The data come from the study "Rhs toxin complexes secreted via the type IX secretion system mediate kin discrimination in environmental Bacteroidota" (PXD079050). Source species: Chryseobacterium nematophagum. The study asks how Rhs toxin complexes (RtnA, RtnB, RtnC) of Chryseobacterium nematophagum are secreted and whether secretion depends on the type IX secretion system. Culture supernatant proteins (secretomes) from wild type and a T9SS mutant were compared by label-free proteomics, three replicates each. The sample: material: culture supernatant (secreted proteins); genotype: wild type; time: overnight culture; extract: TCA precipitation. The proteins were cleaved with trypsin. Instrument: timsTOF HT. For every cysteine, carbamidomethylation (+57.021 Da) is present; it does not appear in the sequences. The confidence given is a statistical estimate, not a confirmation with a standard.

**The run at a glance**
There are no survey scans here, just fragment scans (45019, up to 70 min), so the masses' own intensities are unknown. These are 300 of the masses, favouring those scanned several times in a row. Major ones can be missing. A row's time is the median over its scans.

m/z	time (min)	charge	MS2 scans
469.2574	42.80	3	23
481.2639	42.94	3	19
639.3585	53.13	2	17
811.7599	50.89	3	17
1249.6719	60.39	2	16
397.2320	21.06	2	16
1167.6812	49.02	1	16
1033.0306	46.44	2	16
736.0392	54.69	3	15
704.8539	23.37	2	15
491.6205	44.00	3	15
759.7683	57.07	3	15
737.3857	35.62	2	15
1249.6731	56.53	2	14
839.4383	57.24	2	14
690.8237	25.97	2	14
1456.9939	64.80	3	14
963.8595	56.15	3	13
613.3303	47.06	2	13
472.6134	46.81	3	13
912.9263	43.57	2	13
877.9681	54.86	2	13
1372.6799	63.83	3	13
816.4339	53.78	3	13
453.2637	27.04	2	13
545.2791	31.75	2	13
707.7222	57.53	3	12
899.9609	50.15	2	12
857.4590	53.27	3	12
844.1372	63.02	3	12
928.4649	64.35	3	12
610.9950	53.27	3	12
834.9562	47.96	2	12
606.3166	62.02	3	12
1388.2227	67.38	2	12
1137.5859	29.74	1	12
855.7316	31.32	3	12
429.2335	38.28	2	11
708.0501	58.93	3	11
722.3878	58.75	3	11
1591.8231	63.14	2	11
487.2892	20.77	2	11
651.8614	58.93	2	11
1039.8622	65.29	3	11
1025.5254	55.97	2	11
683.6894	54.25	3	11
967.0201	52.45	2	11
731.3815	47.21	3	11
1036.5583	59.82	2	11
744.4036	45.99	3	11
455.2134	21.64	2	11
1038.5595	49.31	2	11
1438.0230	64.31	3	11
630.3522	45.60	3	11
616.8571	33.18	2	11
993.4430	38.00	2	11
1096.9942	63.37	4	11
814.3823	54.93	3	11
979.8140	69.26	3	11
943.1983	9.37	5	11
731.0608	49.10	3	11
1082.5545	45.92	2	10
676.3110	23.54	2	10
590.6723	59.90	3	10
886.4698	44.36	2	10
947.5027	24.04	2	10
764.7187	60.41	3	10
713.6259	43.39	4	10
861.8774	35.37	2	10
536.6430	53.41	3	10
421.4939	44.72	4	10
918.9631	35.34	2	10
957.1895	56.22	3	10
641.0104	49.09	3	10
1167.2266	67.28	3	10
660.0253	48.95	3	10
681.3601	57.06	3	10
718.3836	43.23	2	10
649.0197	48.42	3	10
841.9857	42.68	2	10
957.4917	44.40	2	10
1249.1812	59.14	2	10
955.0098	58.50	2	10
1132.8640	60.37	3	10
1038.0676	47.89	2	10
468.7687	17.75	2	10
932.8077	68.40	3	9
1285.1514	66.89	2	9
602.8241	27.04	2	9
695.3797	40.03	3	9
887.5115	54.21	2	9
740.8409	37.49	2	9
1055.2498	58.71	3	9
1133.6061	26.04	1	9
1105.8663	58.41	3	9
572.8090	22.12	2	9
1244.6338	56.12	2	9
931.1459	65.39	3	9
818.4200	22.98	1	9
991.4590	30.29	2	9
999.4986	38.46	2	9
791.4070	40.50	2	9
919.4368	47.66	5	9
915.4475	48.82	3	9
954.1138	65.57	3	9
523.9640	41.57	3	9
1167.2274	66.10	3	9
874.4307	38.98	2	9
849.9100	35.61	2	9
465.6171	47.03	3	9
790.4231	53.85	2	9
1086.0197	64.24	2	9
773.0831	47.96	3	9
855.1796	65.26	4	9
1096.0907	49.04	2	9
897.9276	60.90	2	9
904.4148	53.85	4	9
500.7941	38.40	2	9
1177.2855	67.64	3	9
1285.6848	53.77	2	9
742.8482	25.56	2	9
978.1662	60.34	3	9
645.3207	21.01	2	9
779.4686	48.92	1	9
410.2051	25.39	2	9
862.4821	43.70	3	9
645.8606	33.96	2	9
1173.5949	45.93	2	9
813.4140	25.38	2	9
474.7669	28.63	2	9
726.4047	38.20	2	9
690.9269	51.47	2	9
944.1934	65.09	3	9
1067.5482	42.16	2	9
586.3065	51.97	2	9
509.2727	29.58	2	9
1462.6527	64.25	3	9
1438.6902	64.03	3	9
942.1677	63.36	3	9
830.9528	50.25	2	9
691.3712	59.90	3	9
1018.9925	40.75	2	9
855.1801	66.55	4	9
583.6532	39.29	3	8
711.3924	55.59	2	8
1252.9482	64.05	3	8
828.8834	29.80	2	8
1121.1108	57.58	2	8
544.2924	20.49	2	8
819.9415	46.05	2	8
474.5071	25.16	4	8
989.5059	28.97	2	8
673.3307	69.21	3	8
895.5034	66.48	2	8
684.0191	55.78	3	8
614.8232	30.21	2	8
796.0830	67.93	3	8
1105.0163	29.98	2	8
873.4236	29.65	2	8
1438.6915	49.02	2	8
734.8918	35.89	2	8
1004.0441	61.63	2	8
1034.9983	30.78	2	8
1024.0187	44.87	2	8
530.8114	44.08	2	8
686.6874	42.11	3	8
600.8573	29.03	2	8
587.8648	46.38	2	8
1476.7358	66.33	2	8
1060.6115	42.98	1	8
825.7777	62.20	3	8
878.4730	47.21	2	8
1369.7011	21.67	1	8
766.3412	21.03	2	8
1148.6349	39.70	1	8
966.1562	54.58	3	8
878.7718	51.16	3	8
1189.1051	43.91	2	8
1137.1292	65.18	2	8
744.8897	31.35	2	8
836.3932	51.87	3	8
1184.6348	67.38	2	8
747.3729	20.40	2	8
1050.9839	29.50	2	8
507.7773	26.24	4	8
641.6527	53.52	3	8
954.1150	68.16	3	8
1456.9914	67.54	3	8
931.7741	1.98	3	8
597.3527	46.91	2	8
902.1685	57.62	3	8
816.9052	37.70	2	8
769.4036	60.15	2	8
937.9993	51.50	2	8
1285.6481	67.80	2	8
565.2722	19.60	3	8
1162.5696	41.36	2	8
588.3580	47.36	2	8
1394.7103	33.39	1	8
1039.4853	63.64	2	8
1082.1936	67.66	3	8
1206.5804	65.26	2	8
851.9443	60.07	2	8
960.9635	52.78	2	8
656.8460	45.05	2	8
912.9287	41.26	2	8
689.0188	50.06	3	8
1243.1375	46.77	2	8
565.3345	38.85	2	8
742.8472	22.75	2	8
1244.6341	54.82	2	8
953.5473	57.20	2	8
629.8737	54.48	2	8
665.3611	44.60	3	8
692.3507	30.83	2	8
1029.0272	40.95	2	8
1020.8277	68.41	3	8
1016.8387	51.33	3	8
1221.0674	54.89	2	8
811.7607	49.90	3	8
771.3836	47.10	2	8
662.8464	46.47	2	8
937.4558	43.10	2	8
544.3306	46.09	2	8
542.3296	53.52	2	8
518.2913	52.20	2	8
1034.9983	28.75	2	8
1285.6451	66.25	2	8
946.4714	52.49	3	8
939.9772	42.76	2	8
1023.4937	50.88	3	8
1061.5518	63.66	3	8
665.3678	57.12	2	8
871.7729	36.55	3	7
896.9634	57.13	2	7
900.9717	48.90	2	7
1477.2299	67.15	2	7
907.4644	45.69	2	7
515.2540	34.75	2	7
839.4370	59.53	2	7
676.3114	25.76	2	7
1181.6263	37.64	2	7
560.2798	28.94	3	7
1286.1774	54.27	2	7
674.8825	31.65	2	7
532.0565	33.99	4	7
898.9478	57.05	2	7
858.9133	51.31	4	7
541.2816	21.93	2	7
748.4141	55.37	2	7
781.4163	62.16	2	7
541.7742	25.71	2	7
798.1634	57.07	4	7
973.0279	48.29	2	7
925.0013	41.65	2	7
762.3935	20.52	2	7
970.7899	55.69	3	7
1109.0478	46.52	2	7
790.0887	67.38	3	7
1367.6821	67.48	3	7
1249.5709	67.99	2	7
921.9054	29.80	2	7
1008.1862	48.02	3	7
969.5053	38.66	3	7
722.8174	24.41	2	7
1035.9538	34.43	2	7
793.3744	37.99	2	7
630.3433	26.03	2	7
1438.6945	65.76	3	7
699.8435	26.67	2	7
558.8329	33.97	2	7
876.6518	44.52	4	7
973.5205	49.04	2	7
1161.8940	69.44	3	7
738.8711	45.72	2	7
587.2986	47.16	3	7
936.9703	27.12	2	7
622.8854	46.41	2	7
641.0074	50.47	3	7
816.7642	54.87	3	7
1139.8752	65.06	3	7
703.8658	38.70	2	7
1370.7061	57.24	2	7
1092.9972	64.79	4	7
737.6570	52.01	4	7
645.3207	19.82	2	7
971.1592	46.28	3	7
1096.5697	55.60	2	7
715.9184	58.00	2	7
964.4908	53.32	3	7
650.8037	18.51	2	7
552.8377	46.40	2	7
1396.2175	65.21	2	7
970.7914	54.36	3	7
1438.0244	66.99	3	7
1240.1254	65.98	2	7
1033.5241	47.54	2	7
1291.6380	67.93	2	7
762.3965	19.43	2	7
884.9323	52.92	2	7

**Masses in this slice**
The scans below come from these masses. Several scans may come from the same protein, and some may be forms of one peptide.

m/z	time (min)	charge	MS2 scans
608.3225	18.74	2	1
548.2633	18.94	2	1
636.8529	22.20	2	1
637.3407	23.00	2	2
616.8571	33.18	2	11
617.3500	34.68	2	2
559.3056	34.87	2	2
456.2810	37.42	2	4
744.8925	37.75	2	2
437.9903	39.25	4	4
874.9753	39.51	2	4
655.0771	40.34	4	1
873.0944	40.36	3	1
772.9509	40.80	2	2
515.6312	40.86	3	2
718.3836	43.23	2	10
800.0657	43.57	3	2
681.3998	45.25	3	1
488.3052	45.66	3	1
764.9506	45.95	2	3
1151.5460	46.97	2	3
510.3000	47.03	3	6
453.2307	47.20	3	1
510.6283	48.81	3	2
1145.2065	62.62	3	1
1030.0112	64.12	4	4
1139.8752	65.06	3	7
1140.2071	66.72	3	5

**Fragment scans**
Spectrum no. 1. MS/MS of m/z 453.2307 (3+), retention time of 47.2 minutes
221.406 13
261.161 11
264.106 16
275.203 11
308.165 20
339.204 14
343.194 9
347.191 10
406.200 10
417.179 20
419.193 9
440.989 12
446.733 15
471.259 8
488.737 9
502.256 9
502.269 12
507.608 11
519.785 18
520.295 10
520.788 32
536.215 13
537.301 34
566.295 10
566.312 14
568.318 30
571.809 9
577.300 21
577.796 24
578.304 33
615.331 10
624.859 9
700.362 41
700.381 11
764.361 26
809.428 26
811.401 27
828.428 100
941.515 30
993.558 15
Ranking:
  GFDPLQYFDKK [99%]
What each peak is:
| m/z | ion |
|---|---|
| 275.203 | y2 |
| 339.204 | internal-PLQ |
| 406.200 | y6-NH3^2+ |
| 417.179 | b4 |
| 471.259 | y7^2+ |
| 502.269 | internal-PLQY |
| 519.785 | y8^2+ |
| 537.301 | y4 |
| 577.300 | y9^2+ |
| 700.362 | y5 |
| 764.361 | internal-PLQYFD |
| 811.401 | y6-NH3 |
| 828.428 | y6 |
| 941.515 | y7 |

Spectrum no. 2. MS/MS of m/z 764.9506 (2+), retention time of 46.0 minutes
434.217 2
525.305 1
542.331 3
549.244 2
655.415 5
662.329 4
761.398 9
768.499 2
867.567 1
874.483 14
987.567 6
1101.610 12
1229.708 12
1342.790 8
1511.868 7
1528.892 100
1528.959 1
Ranking:
  SVIKNIIVLDMAGR [99%]
What each peak is:
| m/z | ion |
|---|---|
| 434.217 | y4 |
| 525.305 | b5-NH3 |
| 542.331 | b5 |
| 549.244 | y5 |
| 655.415 | b6 |
| 662.329 | y6 |
| 761.398 | y7 |
| 768.499 | b7 |
| 867.567 | b8 |
| 874.483 | y8 |
| 987.567 | y9 |
| 1101.610 | y10 |
| 1229.708 | y11 |
| 1342.790 | y12 |
| 1528.892 | p |

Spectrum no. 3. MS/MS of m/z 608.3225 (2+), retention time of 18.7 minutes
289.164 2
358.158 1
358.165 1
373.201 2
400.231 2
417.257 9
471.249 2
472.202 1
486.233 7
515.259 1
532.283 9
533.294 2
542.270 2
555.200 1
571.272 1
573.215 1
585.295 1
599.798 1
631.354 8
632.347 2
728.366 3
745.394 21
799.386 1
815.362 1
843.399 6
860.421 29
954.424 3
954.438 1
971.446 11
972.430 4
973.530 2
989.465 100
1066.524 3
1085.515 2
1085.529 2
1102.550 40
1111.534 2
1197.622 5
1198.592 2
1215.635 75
Ranking:
  IIEDNVDKNR [99%]
What each peak is:
| m/z | ion |
|---|---|
| 289.164 | y2 |
| 373.201 | y6^2+ |
| 400.231 | y3-NH3 |
| 417.257 | y3 |
| 471.249 | b4 |
| 472.202 | internal-IEDN |
| 486.233 | y8-H2O^2+ |
| 515.259 | y4-NH3 |
| 532.283 | y4 |
| 585.295 | b5 |
| 599.798 | p-NH3^2+ |
| 631.354 | y5 |
| 728.366 | y6-NH3 |
| 745.394 | y6 |
| 799.386 | b7 |
| 843.399 | y7-NH3 |
| 860.421 | y7 |
| 971.446 | y8-H2O |
| 972.430 | y8-NH3 |
| 989.465 | y8 |
| 1085.529 | y9-NH3 |
| 1102.550 | y9 |
| 1215.635 | p |

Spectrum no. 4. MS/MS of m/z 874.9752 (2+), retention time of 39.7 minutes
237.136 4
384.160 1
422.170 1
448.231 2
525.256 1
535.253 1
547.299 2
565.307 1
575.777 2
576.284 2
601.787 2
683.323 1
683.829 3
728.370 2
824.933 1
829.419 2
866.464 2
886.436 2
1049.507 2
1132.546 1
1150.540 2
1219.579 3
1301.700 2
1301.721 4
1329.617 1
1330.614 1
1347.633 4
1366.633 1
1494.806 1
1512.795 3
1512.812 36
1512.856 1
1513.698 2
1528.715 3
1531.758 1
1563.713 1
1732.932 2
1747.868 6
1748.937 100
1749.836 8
Ranking:
  VHPNPVTDILKIDCK [90%]
What each peak is:
| m/z | ion |
|---|---|
| 237.136 | b2 |
| 422.170 | y3 |
| 448.231 | b4 |
| 535.253 | y4 |
| 728.370 | b7-NH3 |
| 866.464 | p-NH3^2+ |
| 1301.721 | y11 |
| 1494.806 | y13-H2O |
| 1512.812 | y13 |
| 1748.937 | p |

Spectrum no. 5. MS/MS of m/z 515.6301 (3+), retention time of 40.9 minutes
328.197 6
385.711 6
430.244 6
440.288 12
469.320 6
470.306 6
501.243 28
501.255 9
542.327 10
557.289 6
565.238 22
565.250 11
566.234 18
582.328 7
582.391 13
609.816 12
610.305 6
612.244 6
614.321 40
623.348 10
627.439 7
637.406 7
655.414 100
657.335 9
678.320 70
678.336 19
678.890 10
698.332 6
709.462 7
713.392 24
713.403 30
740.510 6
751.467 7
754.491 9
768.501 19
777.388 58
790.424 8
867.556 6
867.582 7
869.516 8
Compared with scan 2, the neutral mass is about 15.98 Da heavier. Shared peaks include scan 2's b5, b6, b7 and b8. Moved by the same mass: that scan's y5 to 565.238, y6 to 678.320, y7 to 777.388.
Ranking:
  SVIKNIIVLDM[Oxidation]AGR [90%]
What each peak is:
| m/z | ion |
|---|---|
| 440.288 | internal-NIIV |
| 542.327 | b5 |
| 565.238 | y5 |
| 614.321 | y6-CH4SO |
| 623.348 | y11^2+ |
| 637.406 | b6-H2O |
| 655.414 | b6 |
| 678.320 | y6 |
| 713.392 | y7-CH4SO |
| 751.467 | b7-NH3 |
| 768.501 | b7 |
| 777.388 | y7 |
| 867.556 | b8 |

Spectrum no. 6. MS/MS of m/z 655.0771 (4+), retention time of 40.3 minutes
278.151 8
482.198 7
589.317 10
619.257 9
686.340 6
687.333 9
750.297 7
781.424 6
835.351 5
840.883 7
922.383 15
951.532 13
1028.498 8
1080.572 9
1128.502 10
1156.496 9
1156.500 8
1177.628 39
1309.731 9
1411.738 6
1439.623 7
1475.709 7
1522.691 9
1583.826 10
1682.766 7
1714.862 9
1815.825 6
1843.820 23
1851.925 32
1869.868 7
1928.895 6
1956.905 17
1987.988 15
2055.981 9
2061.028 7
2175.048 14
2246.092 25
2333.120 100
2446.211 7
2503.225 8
Ranking:
  GGGLSADAHHMTAPHPEGLGAYLVMK [99%]
What each peak is:
| m/z | ion |
|---|---|
| 278.151 | y2 |
| 589.317 | y11^2+ |
| 781.424 | y7 |
| 951.532 | y9 |
| 1080.572 | y10 |
| 1177.628 | y11 |
| 1411.738 | y13 |
| 1583.826 | y15 |
| 1714.862 | y16 |
| 1851.925 | y17 |
| 2175.048 | y20 |
| 2246.092 | y21 |
| 2333.120 | y22 |
| 2446.211 | y23 |
| 2503.225 | y24 |

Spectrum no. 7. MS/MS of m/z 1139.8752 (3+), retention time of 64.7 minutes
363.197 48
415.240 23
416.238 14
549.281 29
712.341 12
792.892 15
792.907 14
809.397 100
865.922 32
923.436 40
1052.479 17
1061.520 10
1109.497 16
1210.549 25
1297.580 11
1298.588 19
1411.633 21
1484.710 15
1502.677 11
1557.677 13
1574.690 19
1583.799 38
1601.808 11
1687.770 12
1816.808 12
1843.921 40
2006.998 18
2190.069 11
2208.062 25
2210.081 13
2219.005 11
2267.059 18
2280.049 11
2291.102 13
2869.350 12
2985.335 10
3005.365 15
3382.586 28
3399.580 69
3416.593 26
Ranking:
  VMLAPNGGNTIADFTVELYNSTGENPYWTSR [90%]
What each peak is:
| m/z | ion |
|---|---|
| 363.197 | y3 |
| 415.240 | b4 |
| 549.281 | y4 |
| 712.341 | y5 |
| 809.397 | y6 |
| 923.436 | y7 |
| 1052.479 | y8 |
| 1109.497 | y9 |
| 1210.549 | y10 |
| 1297.580 | y11 |
| 1411.633 | y12 |
| 1484.710 | b15-H2O |
| 1557.677 | y13-NH3 |
| 1574.690 | y13 |
| 1583.799 | b16-H2O |
| 1601.808 | b16 |
| 1687.770 | y14 |
| 1816.808 | y15 |
| 1843.921 | b18 |
| 2006.998 | b19 |
| 2190.069 | b21-H2O |
| 2208.062 | b21 |
| 2291.102 | b22-H2O |
| 2869.350 | b27 |
| 2985.335 | y27-H2O |

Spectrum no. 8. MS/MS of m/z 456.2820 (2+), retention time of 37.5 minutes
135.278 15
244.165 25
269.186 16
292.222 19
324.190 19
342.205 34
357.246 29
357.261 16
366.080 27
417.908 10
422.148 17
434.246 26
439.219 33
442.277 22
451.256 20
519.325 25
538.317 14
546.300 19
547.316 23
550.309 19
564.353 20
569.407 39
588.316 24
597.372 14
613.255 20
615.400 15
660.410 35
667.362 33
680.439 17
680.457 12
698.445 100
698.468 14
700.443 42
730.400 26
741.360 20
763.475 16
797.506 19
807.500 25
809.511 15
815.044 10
Ranking:
  NVELVLPK [99%]
What each peak is:
| m/z | ion |
|---|---|
| 244.165 | y2 |
| 357.246 | y3 |
| 439.219 | b4-NH3 |
| 569.407 | y5 |
| 680.439 | y6-H2O |
| 698.445 | y6 |
| 797.506 | y7 |

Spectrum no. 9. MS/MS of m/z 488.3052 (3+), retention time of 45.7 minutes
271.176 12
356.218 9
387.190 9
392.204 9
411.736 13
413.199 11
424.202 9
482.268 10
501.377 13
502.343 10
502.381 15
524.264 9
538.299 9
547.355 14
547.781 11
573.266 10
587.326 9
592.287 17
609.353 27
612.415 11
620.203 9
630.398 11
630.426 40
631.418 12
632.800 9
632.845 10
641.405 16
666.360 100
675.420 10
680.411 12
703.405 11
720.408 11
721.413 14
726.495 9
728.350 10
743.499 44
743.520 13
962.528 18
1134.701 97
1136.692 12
Ranking:
  LSKPFFIELLKK [90%]
What each peak is:
| m/z | ion |
|---|---|
| 356.218 | internal-IEL |
| 501.377 | y4 |
| 612.415 | y5-H2O |
| 630.426 | y5 |
| 675.420 | y11^2+ |
| 720.408 | b6 |
| 743.499 | y6 |
| 962.528 | b8 |
| 1134.701 | y9 |

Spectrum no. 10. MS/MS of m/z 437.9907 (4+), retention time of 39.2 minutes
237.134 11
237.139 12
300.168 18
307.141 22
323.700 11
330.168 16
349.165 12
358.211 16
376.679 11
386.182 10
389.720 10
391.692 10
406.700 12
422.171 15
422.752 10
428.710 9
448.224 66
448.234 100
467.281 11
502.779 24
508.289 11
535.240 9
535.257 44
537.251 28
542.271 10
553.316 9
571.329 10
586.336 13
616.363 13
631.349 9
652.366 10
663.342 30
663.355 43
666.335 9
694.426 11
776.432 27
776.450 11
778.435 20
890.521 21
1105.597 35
Same neutral mass as scan 4, in a different charge state. Shared peaks include scan 4's b2, b4, y3 and y4.
Ranking:
  VHPNPVTDILKIDCK [99%]
What each peak is:
| m/z | ion |
|---|---|
| 237.134 | b2 |
| 307.141 | y2 |
| 330.168 | internal-TDI |
| 349.165 | internal-HPN |
| 422.171 | y3 |
| 448.234 | b4 |
| 502.779 | y8^2+ |
| 535.257 | y4 |
| 663.355 | y5 |
| 776.432 | y6 |
| 1105.597 | y9 |

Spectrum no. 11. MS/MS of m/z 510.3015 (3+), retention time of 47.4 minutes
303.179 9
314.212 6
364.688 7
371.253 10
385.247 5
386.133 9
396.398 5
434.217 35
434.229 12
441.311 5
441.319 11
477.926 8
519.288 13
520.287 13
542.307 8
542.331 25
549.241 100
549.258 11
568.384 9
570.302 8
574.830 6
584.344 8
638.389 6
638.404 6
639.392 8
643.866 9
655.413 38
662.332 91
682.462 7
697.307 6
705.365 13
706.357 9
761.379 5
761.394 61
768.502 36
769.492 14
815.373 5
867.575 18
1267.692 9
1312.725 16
The same neutral mass as scan 2, in a different charge state. Recurring here: that scan's b5, b6, b7, b8, y4, y5, y6 and y7.
Ranking:
  SVIKNIIVLDMAGR [99%]
What each peak is:
| m/z | ion |
|---|---|
| 303.179 | y3 |
| 434.217 | y4 |
| 542.307 | y10-H2O^2+ |
| 542.331 | b5 |
| 549.241 | y5 |
| 638.389 | b6-NH3 |
| 655.413 | b6 |
| 662.332 | y6 |
| 761.394 | y7 |
| 768.502 | b7 |
| 867.575 | b8 |

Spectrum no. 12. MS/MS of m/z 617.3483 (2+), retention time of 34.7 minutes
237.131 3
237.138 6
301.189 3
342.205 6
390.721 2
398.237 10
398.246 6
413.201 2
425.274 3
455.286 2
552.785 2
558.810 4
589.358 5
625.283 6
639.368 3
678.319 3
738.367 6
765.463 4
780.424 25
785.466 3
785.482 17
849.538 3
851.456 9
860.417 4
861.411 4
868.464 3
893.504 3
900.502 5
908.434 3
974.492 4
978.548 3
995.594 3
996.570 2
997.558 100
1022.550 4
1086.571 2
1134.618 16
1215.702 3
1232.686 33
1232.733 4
Ranking:
  VHPN[Deamidated]PVTDILK [99%]
What each peak is:
| m/z | ion |
|---|---|
| 237.138 | b2 |
| 342.205 | internal-DIL |
| 413.201 | internal-N[Deamidated]PVT |
| 558.810 | y10-H2O^2+ |
| 589.358 | y5 |
| 625.283 | internal-PN[Deamidated]PVTD |
| 639.368 | internal-PVTDIL |
| 785.482 | y7 |
| 861.411 | b8 |
| 900.502 | y8 |
| 974.492 | b9 |
| 997.558 | y9 |
| 1134.618 | y10 |

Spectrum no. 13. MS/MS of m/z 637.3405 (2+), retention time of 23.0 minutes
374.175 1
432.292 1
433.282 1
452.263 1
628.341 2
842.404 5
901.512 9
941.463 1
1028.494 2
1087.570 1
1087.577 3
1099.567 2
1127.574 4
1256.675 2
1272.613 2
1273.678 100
Ranking:
  SVADPTRN[Deamidated]VSVK [95%]
What each peak is:
| m/z | ion |
|---|---|
| 628.341 | p-H2O^2+ |
| 842.404 | b8 |
| 901.512 | y8 |
| 941.463 | b9 |
| 1028.494 | b10 |
| 1087.577 | y10 |
| 1127.574 | b11 |
| 1273.678 | p |

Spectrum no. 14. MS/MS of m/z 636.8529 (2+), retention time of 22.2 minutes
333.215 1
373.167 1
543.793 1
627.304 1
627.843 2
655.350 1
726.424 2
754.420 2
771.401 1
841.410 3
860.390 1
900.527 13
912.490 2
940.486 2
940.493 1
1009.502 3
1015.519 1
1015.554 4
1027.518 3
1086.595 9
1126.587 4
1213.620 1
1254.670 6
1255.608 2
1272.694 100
Relative to scan 13, this peptide measures about 0.98 Da lighter. Moved by the same mass: scan 13's b8 to 841.410, b9 to 940.486, b10 to 1027.518, b11 to 1126.587, y8 to 900.527.
Ranking:
  SVADPTRNVSVK [99%]
What each peak is:
| m/z | ion |
|---|---|
| 333.215 | y3 |
| 373.167 | b4 |
| 543.793 | y10^2+ |
| 627.843 | p-H2O^2+ |
| 655.350 | internal-PTRNVS |
| 841.410 | b8 |
| 900.527 | y8 |
| 912.490 | a9 |
| 940.486 | b9 |
| 1009.502 | b10-H2O |
| 1015.554 | y9 |
| 1027.518 | b10 |
| 1086.595 | y10 |
| 1126.587 | b11 |
| 1272.694 | p |

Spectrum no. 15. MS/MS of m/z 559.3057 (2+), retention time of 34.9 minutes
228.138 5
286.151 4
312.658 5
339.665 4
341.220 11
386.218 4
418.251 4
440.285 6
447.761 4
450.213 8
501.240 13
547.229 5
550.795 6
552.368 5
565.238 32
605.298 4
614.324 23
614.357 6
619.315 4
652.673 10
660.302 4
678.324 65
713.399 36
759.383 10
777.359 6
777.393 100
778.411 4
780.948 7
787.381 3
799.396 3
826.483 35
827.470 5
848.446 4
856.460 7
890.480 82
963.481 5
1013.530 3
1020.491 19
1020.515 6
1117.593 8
Relative to scan 5, the neutral mass is about 427.27 Da lighter. Shared peaks include scan 5's y5, y6 and y7. Moved by the same mass: that scan's b6 to 228.138 (b2 here), b7 to 341.220 (b3 here), b8 to 440.285 (b4 here).
Ranking:
  NIIVLDM[Oxidation]AGR [99%]
What each peak is:
| m/z | ion |
|---|---|
| 228.138 | b2 |
| 286.151 | y3-NH3 |
| 339.665 | y6^2+ |
| 341.220 | b3 |
| 386.218 | y4-CH4SO |
| 440.285 | b4 |
| 450.213 | y4 |
| 501.240 | y5-CH4SO |
| 547.229 | y5-H2O |
| 550.795 | p-NH3^2+ |
| 565.238 | y5 |
| 614.324 | y6-CH4SO |
| 660.302 | y6-H2O |
| 678.324 | y6 |
| 713.399 | y7-CH4SO |
| 759.383 | y7-H2O |
| 777.393 | y7 |
| 826.483 | y8-CH4SO |
| 890.480 | y8 |

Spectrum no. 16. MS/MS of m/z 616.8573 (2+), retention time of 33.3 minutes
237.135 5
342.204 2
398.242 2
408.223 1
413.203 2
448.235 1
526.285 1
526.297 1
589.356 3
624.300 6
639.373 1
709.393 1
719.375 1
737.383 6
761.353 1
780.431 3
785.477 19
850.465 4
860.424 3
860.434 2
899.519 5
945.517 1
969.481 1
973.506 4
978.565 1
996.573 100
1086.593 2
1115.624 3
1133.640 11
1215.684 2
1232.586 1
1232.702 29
Relative to scan 12, this peptide measures about 0.98 Da lighter. The peaks in common include scan 12's b2, y5 and y7. Shifted by that mass: that scan's b8 to 860.424, b9 to 973.506, y8 to 899.519, y9 to 996.573, y10 to 1133.640.
Ranking:
  VHPNPVTDILK [99%]
What each peak is:
| m/z | ion |
|---|---|
| 237.135 | b2 |
| 342.204 | internal-DIL |
| 408.223 | internal-PNPV |
| 413.203 | internal-PVTD |
| 448.235 | b4 |
| 526.285 | internal-PVTDI |
| 589.356 | y5 |
| 624.300 | internal-PNPVTD |
| 639.373 | internal-PVTDIL |
| 785.477 | y7 |
| 860.424 | b8 |
| 899.519 | y8 |
| 945.517 | a9 |
| 973.506 | b9 |
| 978.565 | y9-H2O |
| 996.573 | y9 |
| 1086.593 | b10 |
| 1115.624 | y10-H2O |
| 1133.640 | y10 |
| 1232.702 | p |

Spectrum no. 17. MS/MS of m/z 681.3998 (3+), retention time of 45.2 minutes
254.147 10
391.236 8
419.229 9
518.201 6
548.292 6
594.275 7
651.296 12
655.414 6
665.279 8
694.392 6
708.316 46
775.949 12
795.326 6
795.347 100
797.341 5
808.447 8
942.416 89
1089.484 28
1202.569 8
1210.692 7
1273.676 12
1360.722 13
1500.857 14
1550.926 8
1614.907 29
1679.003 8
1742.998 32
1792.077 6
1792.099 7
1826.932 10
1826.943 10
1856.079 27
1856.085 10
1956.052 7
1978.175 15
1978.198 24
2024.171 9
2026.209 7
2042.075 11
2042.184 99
Compared with scan 2, this peptide measures about 513.29 Da heavier. The peaks in common include that scan's b6. Shifted by that mass: scan 2's y9 to 1500.857 (y13 here), y10 to 1614.907 (y14 here), y11 to 1742.998 (y15 here), y12 to 1856.079 (y16 here).
Ranking:
  SVIKNIIVLDM[Oxidation]AGREVLR [90%]
What each peak is:
| m/z | ion |
|---|---|
| 655.414 | b6 |
| 694.392 | y12^2+ |
| 1210.692 | y11-CH4SO |
| 1500.857 | y13 |
| 1614.907 | y14 |
| 1679.003 | y15-CH4SO |
| 1742.998 | y15 |
| 1792.077 | y16-CH4SO |
| 1856.079 | y16 |
| 2042.184 | p |
Further peaks fit a co-eluting peptide: GTLFFSGGGMQMK [z=2] - b4 419.229, y5 594.275, y6 651.296, y7 708.316, y8 795.347, y9 942.416, y10 1089.484, y11 1202.569

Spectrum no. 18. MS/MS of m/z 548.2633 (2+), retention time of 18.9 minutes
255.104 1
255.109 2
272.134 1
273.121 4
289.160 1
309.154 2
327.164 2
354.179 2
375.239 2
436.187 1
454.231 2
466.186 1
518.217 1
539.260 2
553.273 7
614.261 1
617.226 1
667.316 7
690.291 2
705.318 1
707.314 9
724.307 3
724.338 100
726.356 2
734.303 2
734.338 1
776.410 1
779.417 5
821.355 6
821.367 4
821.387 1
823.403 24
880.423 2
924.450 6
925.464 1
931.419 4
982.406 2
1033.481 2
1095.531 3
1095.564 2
Ranking:
  GNTVGNYTNR [99%]
What each peak is:
| m/z | ion |
|---|---|
| 255.109 | b3-H2O |
| 272.134 | y2-NH3 |
| 273.121 | b3 |
| 289.160 | y2 |
| 354.179 | b4-H2O |
| 539.260 | p-H2O^2+ |
| 553.273 | y4 |
| 667.316 | y5 |
| 707.314 | y6-NH3 |
| 724.338 | y6 |
| 823.403 | y7 |
| 924.450 | y8 |

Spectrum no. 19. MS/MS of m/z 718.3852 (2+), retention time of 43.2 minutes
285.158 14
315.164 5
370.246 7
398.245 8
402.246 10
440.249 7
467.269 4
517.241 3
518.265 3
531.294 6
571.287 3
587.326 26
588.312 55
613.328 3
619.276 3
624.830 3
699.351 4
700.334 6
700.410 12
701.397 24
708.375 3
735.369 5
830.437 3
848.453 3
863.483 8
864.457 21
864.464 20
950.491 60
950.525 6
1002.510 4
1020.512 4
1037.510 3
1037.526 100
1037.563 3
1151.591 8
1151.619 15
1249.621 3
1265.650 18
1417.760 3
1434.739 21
Ranking:
  AVNLSSYIGQ[Deamidated]NIR [95%]
What each peak is:
| m/z | ion |
|---|---|
| 285.158 | b3 |
| 370.246 | a4 |
| 398.245 | b4 |
| 402.246 | y3 |
| 467.269 | b5-H2O |
| 531.294 | y4 |
| 571.287 | y5-NH3 |
| 588.312 | y5 |
| 701.397 | y6 |
| 735.369 | b7 |
| 830.437 | b8-H2O |
| 848.453 | b8 |
| 864.457 | y7 |
| 1020.512 | y9-H2O |
| 1151.619 | y10 |
| 1265.650 | y11 |

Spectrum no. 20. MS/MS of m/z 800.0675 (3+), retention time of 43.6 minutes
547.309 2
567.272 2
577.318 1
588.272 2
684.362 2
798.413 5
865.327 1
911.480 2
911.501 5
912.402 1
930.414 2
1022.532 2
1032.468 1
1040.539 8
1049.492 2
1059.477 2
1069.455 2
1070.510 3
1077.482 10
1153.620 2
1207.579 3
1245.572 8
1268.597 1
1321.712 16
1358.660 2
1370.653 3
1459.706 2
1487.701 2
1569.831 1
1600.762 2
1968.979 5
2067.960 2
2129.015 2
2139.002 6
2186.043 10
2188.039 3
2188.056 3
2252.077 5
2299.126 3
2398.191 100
Ranking:
  VIGCHFDTFPAIEINHESALK [99%]
What each peak is:
| m/z | ion |
|---|---|
| 547.309 | y5 |
| 567.272 | b5 |
| 577.318 | y10^2+ |
| 684.362 | y6 |
| 798.413 | y7 |
| 911.501 | y8 |
| 912.402 | b8-H2O |
| 930.414 | b8 |
| 1022.532 | y9-H2O |
| 1040.539 | y9 |
| 1049.492 | a9 |
| 1059.477 | b9-H2O |
| 1077.482 | b9 |
| 1153.620 | y10 |
| 1245.572 | b11 |
| 1321.712 | y12 |
| 1358.660 | b12 |
| 1459.706 | a13 |
| 1487.701 | b13 |
| 1569.831 | y14 |
| 1968.979 | y17 |
| 2067.960 | b18 |
| 2129.015 | y18 |
| 2139.002 | b19 |
| 2186.043 | y19 |
| 2252.077 | b20 |
| 2299.126 | y20 |
| 2398.191 | p |

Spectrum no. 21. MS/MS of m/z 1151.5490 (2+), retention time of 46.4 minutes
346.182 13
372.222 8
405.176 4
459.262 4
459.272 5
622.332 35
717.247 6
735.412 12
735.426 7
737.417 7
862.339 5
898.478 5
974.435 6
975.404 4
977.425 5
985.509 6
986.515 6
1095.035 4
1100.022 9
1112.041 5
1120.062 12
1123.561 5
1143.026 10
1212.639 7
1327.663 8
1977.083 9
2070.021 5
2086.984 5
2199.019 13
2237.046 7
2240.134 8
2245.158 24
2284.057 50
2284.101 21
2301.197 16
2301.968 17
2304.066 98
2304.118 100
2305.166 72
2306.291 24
Ranking: unknown

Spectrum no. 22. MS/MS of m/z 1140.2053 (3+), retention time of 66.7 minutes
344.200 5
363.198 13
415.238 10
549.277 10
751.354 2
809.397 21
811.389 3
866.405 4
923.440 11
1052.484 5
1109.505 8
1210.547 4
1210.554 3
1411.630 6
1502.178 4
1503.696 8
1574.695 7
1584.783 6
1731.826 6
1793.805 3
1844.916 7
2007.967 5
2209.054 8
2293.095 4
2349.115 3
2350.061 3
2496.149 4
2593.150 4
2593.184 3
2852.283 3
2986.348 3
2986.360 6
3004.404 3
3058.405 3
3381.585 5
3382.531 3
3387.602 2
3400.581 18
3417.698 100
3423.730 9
Relative to scan 7, the neutral mass is about 0.99 Da heavier. Recurring here: scan 7's y4, y6, y7, y8, y9, y10, y12 and y13. Shifted by that mass: scan 7's b18 to 1844.916, b19 to 2007.967, b21 to 2209.054.
Ranking:
  VMLAPN[Deamidated]GGNTIADFTVELYNSTGENPYWTSR [70%]
  VMLAPNGGN[Deamidated]TIADFTVELYNSTGENPYWTSR [15%]
What each peak is, assuming the first:
| m/z | ion |
|---|---|
| 344.200 | b3 |
| 363.198 | y3 |
| 415.238 | b4 |
| 549.277 | y4 |
| 809.397 | y6 |
| 923.440 | y7 |
| 1052.484 | y8 |
| 1109.505 | y9 |
| 1210.547 | y10 |
| 1411.630 | y12 |
| 1503.696 | b15 |
| 1574.695 | y13 |
| 1584.783 | b16-H2O |
| 1731.826 | b17 |
| 1844.916 | b18 |
| 2007.967 | b19 |
| 2209.054 | b21 |
| 2293.095 | b22-NH3 |
| 2349.115 | b23-H2O |
| 2350.061 | y20 |
| 2496.149 | b24 |
| 2593.184 | b25-NH3 |
| 2852.283 | b27-H2O |
| 2986.348 | y27-H2O |
| 3004.404 | y27 |
| 3058.405 | y28-NH3 |

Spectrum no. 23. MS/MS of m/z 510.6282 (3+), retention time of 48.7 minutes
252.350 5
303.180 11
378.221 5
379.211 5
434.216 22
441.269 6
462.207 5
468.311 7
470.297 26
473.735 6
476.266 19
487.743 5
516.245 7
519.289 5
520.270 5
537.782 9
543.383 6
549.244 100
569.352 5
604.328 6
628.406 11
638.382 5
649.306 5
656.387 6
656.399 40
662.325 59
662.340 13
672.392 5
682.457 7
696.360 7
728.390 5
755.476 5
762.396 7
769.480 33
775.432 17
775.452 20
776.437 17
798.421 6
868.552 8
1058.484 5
Against scan 2, this peptide measures about 0.98 Da heavier. Recurring here: scan 2's y4, y5 and y6. Moved by the same mass: scan 2's b6 to 656.399, b7 to 769.480, b8 to 868.552.
Ranking:
  SVIKN[Deamidated]IIVLDMAGR [95%]
What each peak is:
| m/z | ion |
|---|---|
| 303.180 | y3 |
| 434.216 | y4 |
| 441.269 | internal-N[Deamidated]IIV |
| 470.297 | internal-IKN[Deamidated]I |
| 549.244 | y5 |
| 628.406 | a6 |
| 638.382 | b6-H2O |
| 656.399 | b6 |
| 662.325 | y6 |
| 672.392 | y12^2+ |
| 769.480 | b7 |
| 868.552 | b8 |

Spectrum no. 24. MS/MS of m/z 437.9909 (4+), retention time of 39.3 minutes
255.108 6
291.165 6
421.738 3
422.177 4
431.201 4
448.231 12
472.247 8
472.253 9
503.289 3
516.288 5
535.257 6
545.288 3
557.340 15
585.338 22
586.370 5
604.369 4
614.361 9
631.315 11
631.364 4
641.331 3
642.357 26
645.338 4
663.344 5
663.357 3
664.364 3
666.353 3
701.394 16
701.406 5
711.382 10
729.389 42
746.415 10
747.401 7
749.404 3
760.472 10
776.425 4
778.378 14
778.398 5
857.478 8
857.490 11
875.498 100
Same precursor as scan 10 and at about the same time. The peaks in common include that scan's b4, y3, y4, y5 and y6.
Ranking:
  VHPNPVTDILKIDCK [90%]
What each peak is:
| m/z | ion |
|---|---|
| 422.177 | y3 |
| 431.201 | b4-NH3 |
| 448.231 | b4 |
| 535.257 | y4 |
| 545.288 | b5 |
| 642.357 | y11-H2O^2+ |
| 645.338 | y5-H2O |
| 663.344 | y5 |
| 776.425 | y6 |

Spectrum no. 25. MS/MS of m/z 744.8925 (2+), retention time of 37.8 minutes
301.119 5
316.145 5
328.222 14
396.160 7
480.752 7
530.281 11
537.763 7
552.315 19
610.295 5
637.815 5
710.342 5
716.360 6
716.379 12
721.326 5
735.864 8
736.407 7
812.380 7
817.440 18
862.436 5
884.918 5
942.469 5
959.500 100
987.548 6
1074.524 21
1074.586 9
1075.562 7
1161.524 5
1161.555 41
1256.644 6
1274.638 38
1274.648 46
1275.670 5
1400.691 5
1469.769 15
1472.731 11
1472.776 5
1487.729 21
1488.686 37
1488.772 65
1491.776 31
Ranking:
  TILSDPFYNYKK [99%]
What each peak is:
| m/z | ion |
|---|---|
| 328.222 | b3 |
| 530.281 | b5 |
| 537.763 | y8^2+ |
| 552.315 | y4 |
| 637.815 | y10^2+ |
| 862.436 | y6 |
| 942.469 | y7-NH3 |
| 959.500 | y7 |
| 1074.524 | y8 |
| 1161.555 | y9 |
| 1256.644 | y10-H2O |
| 1274.638 | y10 |
| 1488.772 | p |

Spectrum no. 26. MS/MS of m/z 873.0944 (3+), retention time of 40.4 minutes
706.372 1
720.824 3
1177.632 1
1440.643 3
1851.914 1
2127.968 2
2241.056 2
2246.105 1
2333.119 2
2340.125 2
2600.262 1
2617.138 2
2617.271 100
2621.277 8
The same neutral mass as scan 6, in a different charge state and at about the same time. Recurring here: that scan's y11, y17, y21 and y22.
Ranking:
  GGGLSADAHHMTAPHPEGLGAYLVMK [90%]
What each peak is:
| m/z | ion |
|---|---|
| 706.372 | y13^2+ |
| 720.824 | b15^2+ |
| 1177.632 | y11 |
| 1440.643 | b15 |
| 1851.914 | y17 |
| 2127.968 | b22 |
| 2241.056 | b23 |
| 2246.105 | y21 |
| 2333.119 | y22 |
| 2340.125 | b24 |
| 2617.271 | p |

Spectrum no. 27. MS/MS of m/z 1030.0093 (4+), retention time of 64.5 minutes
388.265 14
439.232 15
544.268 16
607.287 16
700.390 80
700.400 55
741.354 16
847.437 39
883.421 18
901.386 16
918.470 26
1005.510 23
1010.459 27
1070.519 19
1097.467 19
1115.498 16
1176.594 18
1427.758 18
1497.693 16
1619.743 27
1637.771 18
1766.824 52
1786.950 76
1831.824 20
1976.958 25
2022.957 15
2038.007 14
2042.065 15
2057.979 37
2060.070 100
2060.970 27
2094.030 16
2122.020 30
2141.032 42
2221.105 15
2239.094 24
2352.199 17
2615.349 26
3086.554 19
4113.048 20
Ranking: no peptide assigned

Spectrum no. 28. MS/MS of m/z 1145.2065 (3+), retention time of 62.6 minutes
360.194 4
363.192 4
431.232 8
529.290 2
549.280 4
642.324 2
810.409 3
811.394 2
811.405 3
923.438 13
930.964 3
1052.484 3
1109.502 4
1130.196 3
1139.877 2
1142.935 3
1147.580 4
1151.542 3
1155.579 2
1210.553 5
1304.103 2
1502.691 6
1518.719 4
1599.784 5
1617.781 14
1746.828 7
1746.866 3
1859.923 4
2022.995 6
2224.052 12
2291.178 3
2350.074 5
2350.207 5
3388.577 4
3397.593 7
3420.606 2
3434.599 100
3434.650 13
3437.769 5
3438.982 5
Compared with scan 7, the neutral mass is about 15.99 Da heavier. Recurring here: scan 7's y3, y4, y7, y8, y9 and y10. Shifted by that mass: that scan's b4 to 431.232, b16 to 1617.781, b18 to 1859.923, b19 to 2022.995, b21 to 2224.052.
Ranking:
  VM[Oxidation]LAPNGGNTIADFTVELYNSTGENPYWTSR [99%]
What each peak is:
| m/z | ion |
|---|---|
| 360.194 | b3 |
| 363.192 | y3 |
| 431.232 | b4 |
| 549.280 | y4 |
| 642.324 | b6 |
| 923.438 | y7 |
| 1052.484 | y8 |
| 1109.502 | y9 |
| 1155.579 | b12 |
| 1210.553 | y10 |
| 1518.719 | b15 |
| 1599.784 | b16-H2O |
| 1617.781 | b16 |
| 1746.828 | b17 |
| 1859.923 | b18 |
| 2022.995 | b19 |
| 2224.052 | b21 |
| 2350.074 | y20 |

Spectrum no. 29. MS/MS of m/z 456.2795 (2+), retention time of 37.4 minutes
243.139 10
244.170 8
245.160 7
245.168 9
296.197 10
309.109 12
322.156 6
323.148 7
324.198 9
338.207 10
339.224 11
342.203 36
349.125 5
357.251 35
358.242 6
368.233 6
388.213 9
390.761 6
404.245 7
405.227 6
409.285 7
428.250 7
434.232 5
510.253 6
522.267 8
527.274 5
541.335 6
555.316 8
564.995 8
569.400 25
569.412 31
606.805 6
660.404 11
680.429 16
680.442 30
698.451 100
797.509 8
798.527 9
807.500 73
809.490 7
Same precursor as scan 8 and at about the same time. Recurring here: scan 8's y2, y3, y5, y6 and y7.
Ranking:
  NVELVLPK [99%]
What each peak is:
| m/z | ion |
|---|---|
| 244.170 | y2 |
| 342.203 | internal-VEL |
| 357.251 | y3 |
| 555.316 | b5 |
| 569.400 | y5 |
| 680.429 | y6-H2O |
| 698.451 | y6 |
| 797.509 | y7 |

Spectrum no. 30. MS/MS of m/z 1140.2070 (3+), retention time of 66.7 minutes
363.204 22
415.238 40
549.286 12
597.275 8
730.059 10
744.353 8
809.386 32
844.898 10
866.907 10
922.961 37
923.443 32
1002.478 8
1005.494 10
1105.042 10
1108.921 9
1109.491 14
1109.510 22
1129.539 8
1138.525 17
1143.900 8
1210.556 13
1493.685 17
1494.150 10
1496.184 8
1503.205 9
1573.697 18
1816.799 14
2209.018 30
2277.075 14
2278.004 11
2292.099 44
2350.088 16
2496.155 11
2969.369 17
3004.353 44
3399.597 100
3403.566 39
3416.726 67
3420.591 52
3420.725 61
Against scan 7, the neutral mass is about 1.00 Da heavier. Recurring here: scan 7's b4, y3, y4, y6, y7, y9, y10 and y15. Moved by the same mass: that scan's b21 to 2209.018.
Ranking:
  VMLAPN[Deamidated]GGNTIADFTVELYNSTGENPYWTSR [70%]
  VMLAPNGGN[Deamidated]TIADFTVELYNSTGENPYWTSR [15%]
What each peak is, assuming the first:
| m/z | ion |
|---|---|
| 363.204 | y3 |
| 415.238 | b4 |
| 549.286 | y4 |
| 597.275 | y10-NH3^2+ |
| 809.386 | y6 |
| 923.443 | y7 |
| 1109.510 | y9 |
| 1210.556 | y10 |
| 1493.685 | y27-H2O^2+ |
| 1494.150 | y27-NH3^2+ |
| 1816.799 | y15 |
| 2209.018 | b21 |
| 2292.099 | b22-H2O |
| 2350.088 | y20 |
| 2496.155 | b24 |
| 3004.353 | y27 |

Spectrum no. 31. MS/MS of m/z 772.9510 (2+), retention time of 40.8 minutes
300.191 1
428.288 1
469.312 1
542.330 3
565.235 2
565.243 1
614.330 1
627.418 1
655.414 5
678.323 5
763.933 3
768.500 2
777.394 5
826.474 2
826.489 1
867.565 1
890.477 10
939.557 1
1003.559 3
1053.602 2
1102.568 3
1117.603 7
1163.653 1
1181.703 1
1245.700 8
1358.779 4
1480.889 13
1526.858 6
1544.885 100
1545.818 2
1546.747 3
Same neutral mass as scan 5, in a different charge state and at about the same time. Recurring here: scan 5's b5, b6, b7, b8, y5, y6 and y7.
Ranking:
  SVIKNIIVLDM[Oxidation]AGR [99%]
What each peak is:
| m/z | ion |
|---|---|
| 300.191 | b3 |
| 428.288 | b4 |
| 469.312 | internal-IKNI |
| 542.330 | b5 |
| 565.243 | y5 |
| 614.330 | y6-CH4SO |
| 627.418 | a6 |
| 655.414 | b6 |
| 678.323 | y6 |
| 763.933 | p-H2O^2+ |
| 768.500 | b7 |
| 777.394 | y7 |
| 826.474 | y8-CH4SO |
| 867.565 | b8 |
| 890.477 | y8 |
| 939.557 | y9-CH4SO |
| 1003.559 | y9 |
| 1053.602 | y10-CH4SO |
| 1117.603 | y10 |
| 1181.703 | y11-CH4SO |
| 1245.700 | y11 |
| 1358.779 | y12 |
| 1544.885 | p |

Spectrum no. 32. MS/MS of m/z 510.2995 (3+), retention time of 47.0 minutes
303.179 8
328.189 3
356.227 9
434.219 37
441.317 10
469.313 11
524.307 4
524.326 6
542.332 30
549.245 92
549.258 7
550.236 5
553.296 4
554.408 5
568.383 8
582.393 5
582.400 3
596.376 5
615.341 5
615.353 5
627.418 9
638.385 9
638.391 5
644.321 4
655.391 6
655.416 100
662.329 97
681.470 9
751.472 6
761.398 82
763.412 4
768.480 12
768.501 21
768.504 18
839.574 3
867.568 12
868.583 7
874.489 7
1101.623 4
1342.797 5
The same precursor as scan 11 and at about the same time. The peaks in common include scan 11's b6, b7, b8, y3, y4, y5, y6 and y7.
Ranking:
  SVIKNIIVLDMAGR [99%]
What each peak is:
| m/z | ion |
|---|---|
| 303.179 | y3 |
| 328.189 | internal-VLD |
| 434.219 | y4 |
| 469.313 | internal-IKNI |
| 524.326 | b5-H2O |
| 542.332 | b5 |
| 549.245 | y5 |
| 615.353 | y11^2+ |
| 627.418 | a6 |
| 638.385 | b6-NH3 |
| 644.321 | y6-H2O |
| 655.416 | b6 |
| 662.329 | y6 |
| 751.472 | b7-NH3 |
| 761.398 | y7 |
| 768.501 | b7 |
| 839.574 | a8 |
| 867.568 | b8 |
| 874.489 | y8 |
| 1101.623 | y10 |
| 1342.797 | y12 |

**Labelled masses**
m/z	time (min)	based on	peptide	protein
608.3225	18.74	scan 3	IIEDNVDKNR	fabF
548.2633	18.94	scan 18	GNTVGNYTNR	T9SS C-terminal target domain-containing protein (A0A3M7L6I6)
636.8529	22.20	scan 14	SVADPTRNVSVK	Uncharacterized protein (A0A3M7L8E3)
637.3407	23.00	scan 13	SVADPTRN[Deamidated]VSVK	Uncharacterized protein (A0A3M7L8E3)
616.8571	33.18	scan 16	VHPNPVTDILK	T9SS C-terminal target domain-containing protein (A0A3M7L6I6)
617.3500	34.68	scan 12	VHPN[Deamidated]PVTDILK	T9SS C-terminal target domain-containing protein (A0A3M7L6I6)
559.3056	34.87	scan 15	NIIVLDM[Oxidation]AGR	T9SS C-terminal target domain-containing protein (A0A3M7L6I6)
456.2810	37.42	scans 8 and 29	NVELVLPK	Metal-dependent hydrolase (A0A3M7L8F6)
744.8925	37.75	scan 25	TILSDPFYNYKK	Metal-dependent hydrolase (A0A3M7L8F6)
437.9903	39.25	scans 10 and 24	VHPNPVTDILKIDCK	T9SS C-terminal target domain-containing protein (A0A3M7L6I6)
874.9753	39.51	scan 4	VHPNPVTDILKIDCK	T9SS C-terminal target domain-containing protein (A0A3M7L6I6)
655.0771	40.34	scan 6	GGGLSADAHHMTAPHPEGLGAYLVMK	fabF
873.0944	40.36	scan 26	GGGLSADAHHMTAPHPEGLGAYLVMK	fabF
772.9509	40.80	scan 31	SVIKNIIVLDM[Oxidation]AGR	T9SS C-terminal target domain-containing protein (A0A3M7L6I6)
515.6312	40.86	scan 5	SVIKNIIVLDM[Oxidation]AGR	T9SS C-terminal target domain-containing protein (A0A3M7L6I6)
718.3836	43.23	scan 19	AVNLSSYIGQ[Deamidated]NIR	T9SS C-terminal target domain-containing protein (A0A3M7L6I6)
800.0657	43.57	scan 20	VIGCHFDTFPAIEINHESALK	Metal-dependent hydrolase (A0A3M7L8F6)
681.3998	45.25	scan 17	SVIKNIIVLDM[Oxidation]AGREVLR	T9SS C-terminal target domain-containing protein (A0A3M7L6I6)
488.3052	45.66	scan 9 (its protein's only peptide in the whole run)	LSKPFFIELLKK	Crp/Fnr family transcriptional regulator (A0A3M7LC76) (rests on one peptide)
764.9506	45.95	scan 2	SVIKNIIVLDMAGR	T9SS C-terminal target domain-containing protein (A0A3M7L6I6)
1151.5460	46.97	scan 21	unlabelled	-
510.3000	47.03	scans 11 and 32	SVIKNIIVLDMAGR	T9SS C-terminal target domain-containing protein (A0A3M7L6I6)
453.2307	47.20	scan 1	GFDPLQYFDKK	fabF
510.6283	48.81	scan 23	SVIKN[Deamidated]IIVLDMAGR	T9SS C-terminal target domain-containing protein (A0A3M7L6I6)
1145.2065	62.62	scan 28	VM[Oxidation]LAPNGGNTIADFTVELYNSTGENPYWTSR	T9SS C-terminal target domain-containing protein (A0A3M7L6I6)
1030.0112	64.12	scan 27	unlabelled	-
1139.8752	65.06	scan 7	VMLAPNGGNTIADFTVELYNSTGENPYWTSR	T9SS C-terminal target domain-containing protein (A0A3M7L6I6)
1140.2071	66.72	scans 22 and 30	VMLAPN[Deamidated]GGNTIADFTVELYNSTGENPYWTSR (site uncertain)	T9SS C-terminal target domain-containing protein (A0A3M7L6I6)

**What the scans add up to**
- Scans 1, 3, 6 and 26: 3 peptides of 3-oxoacyl-[acyl-carrier-protein] synthase 2 (fabF, A0A3M7L5S0). These scans cover residues 56-66, 91-100 and 260-285 of its 414 residues.
- Scans 2, 4, 5, 7, 10, 11, 12, 15, 16, 17, 18, 19, 23, 24, 28, 30, 31 and 32: 8 peptides of T9SS C-terminal target domain-containing protein (D1632_11970, A0A3M7L6I6). These scans cover residues 125-168, 260-269 and 371-403 of its 441 residues. Scan 22 may belong here too.
- Scans 8, 20, 25 and 29: 3 peptides of Metal-dependent hydrolase (D1632_11690, A0A3M7L8F6). These scans cover residues 19-30, 188-208 and 214-221 of its 228 residues.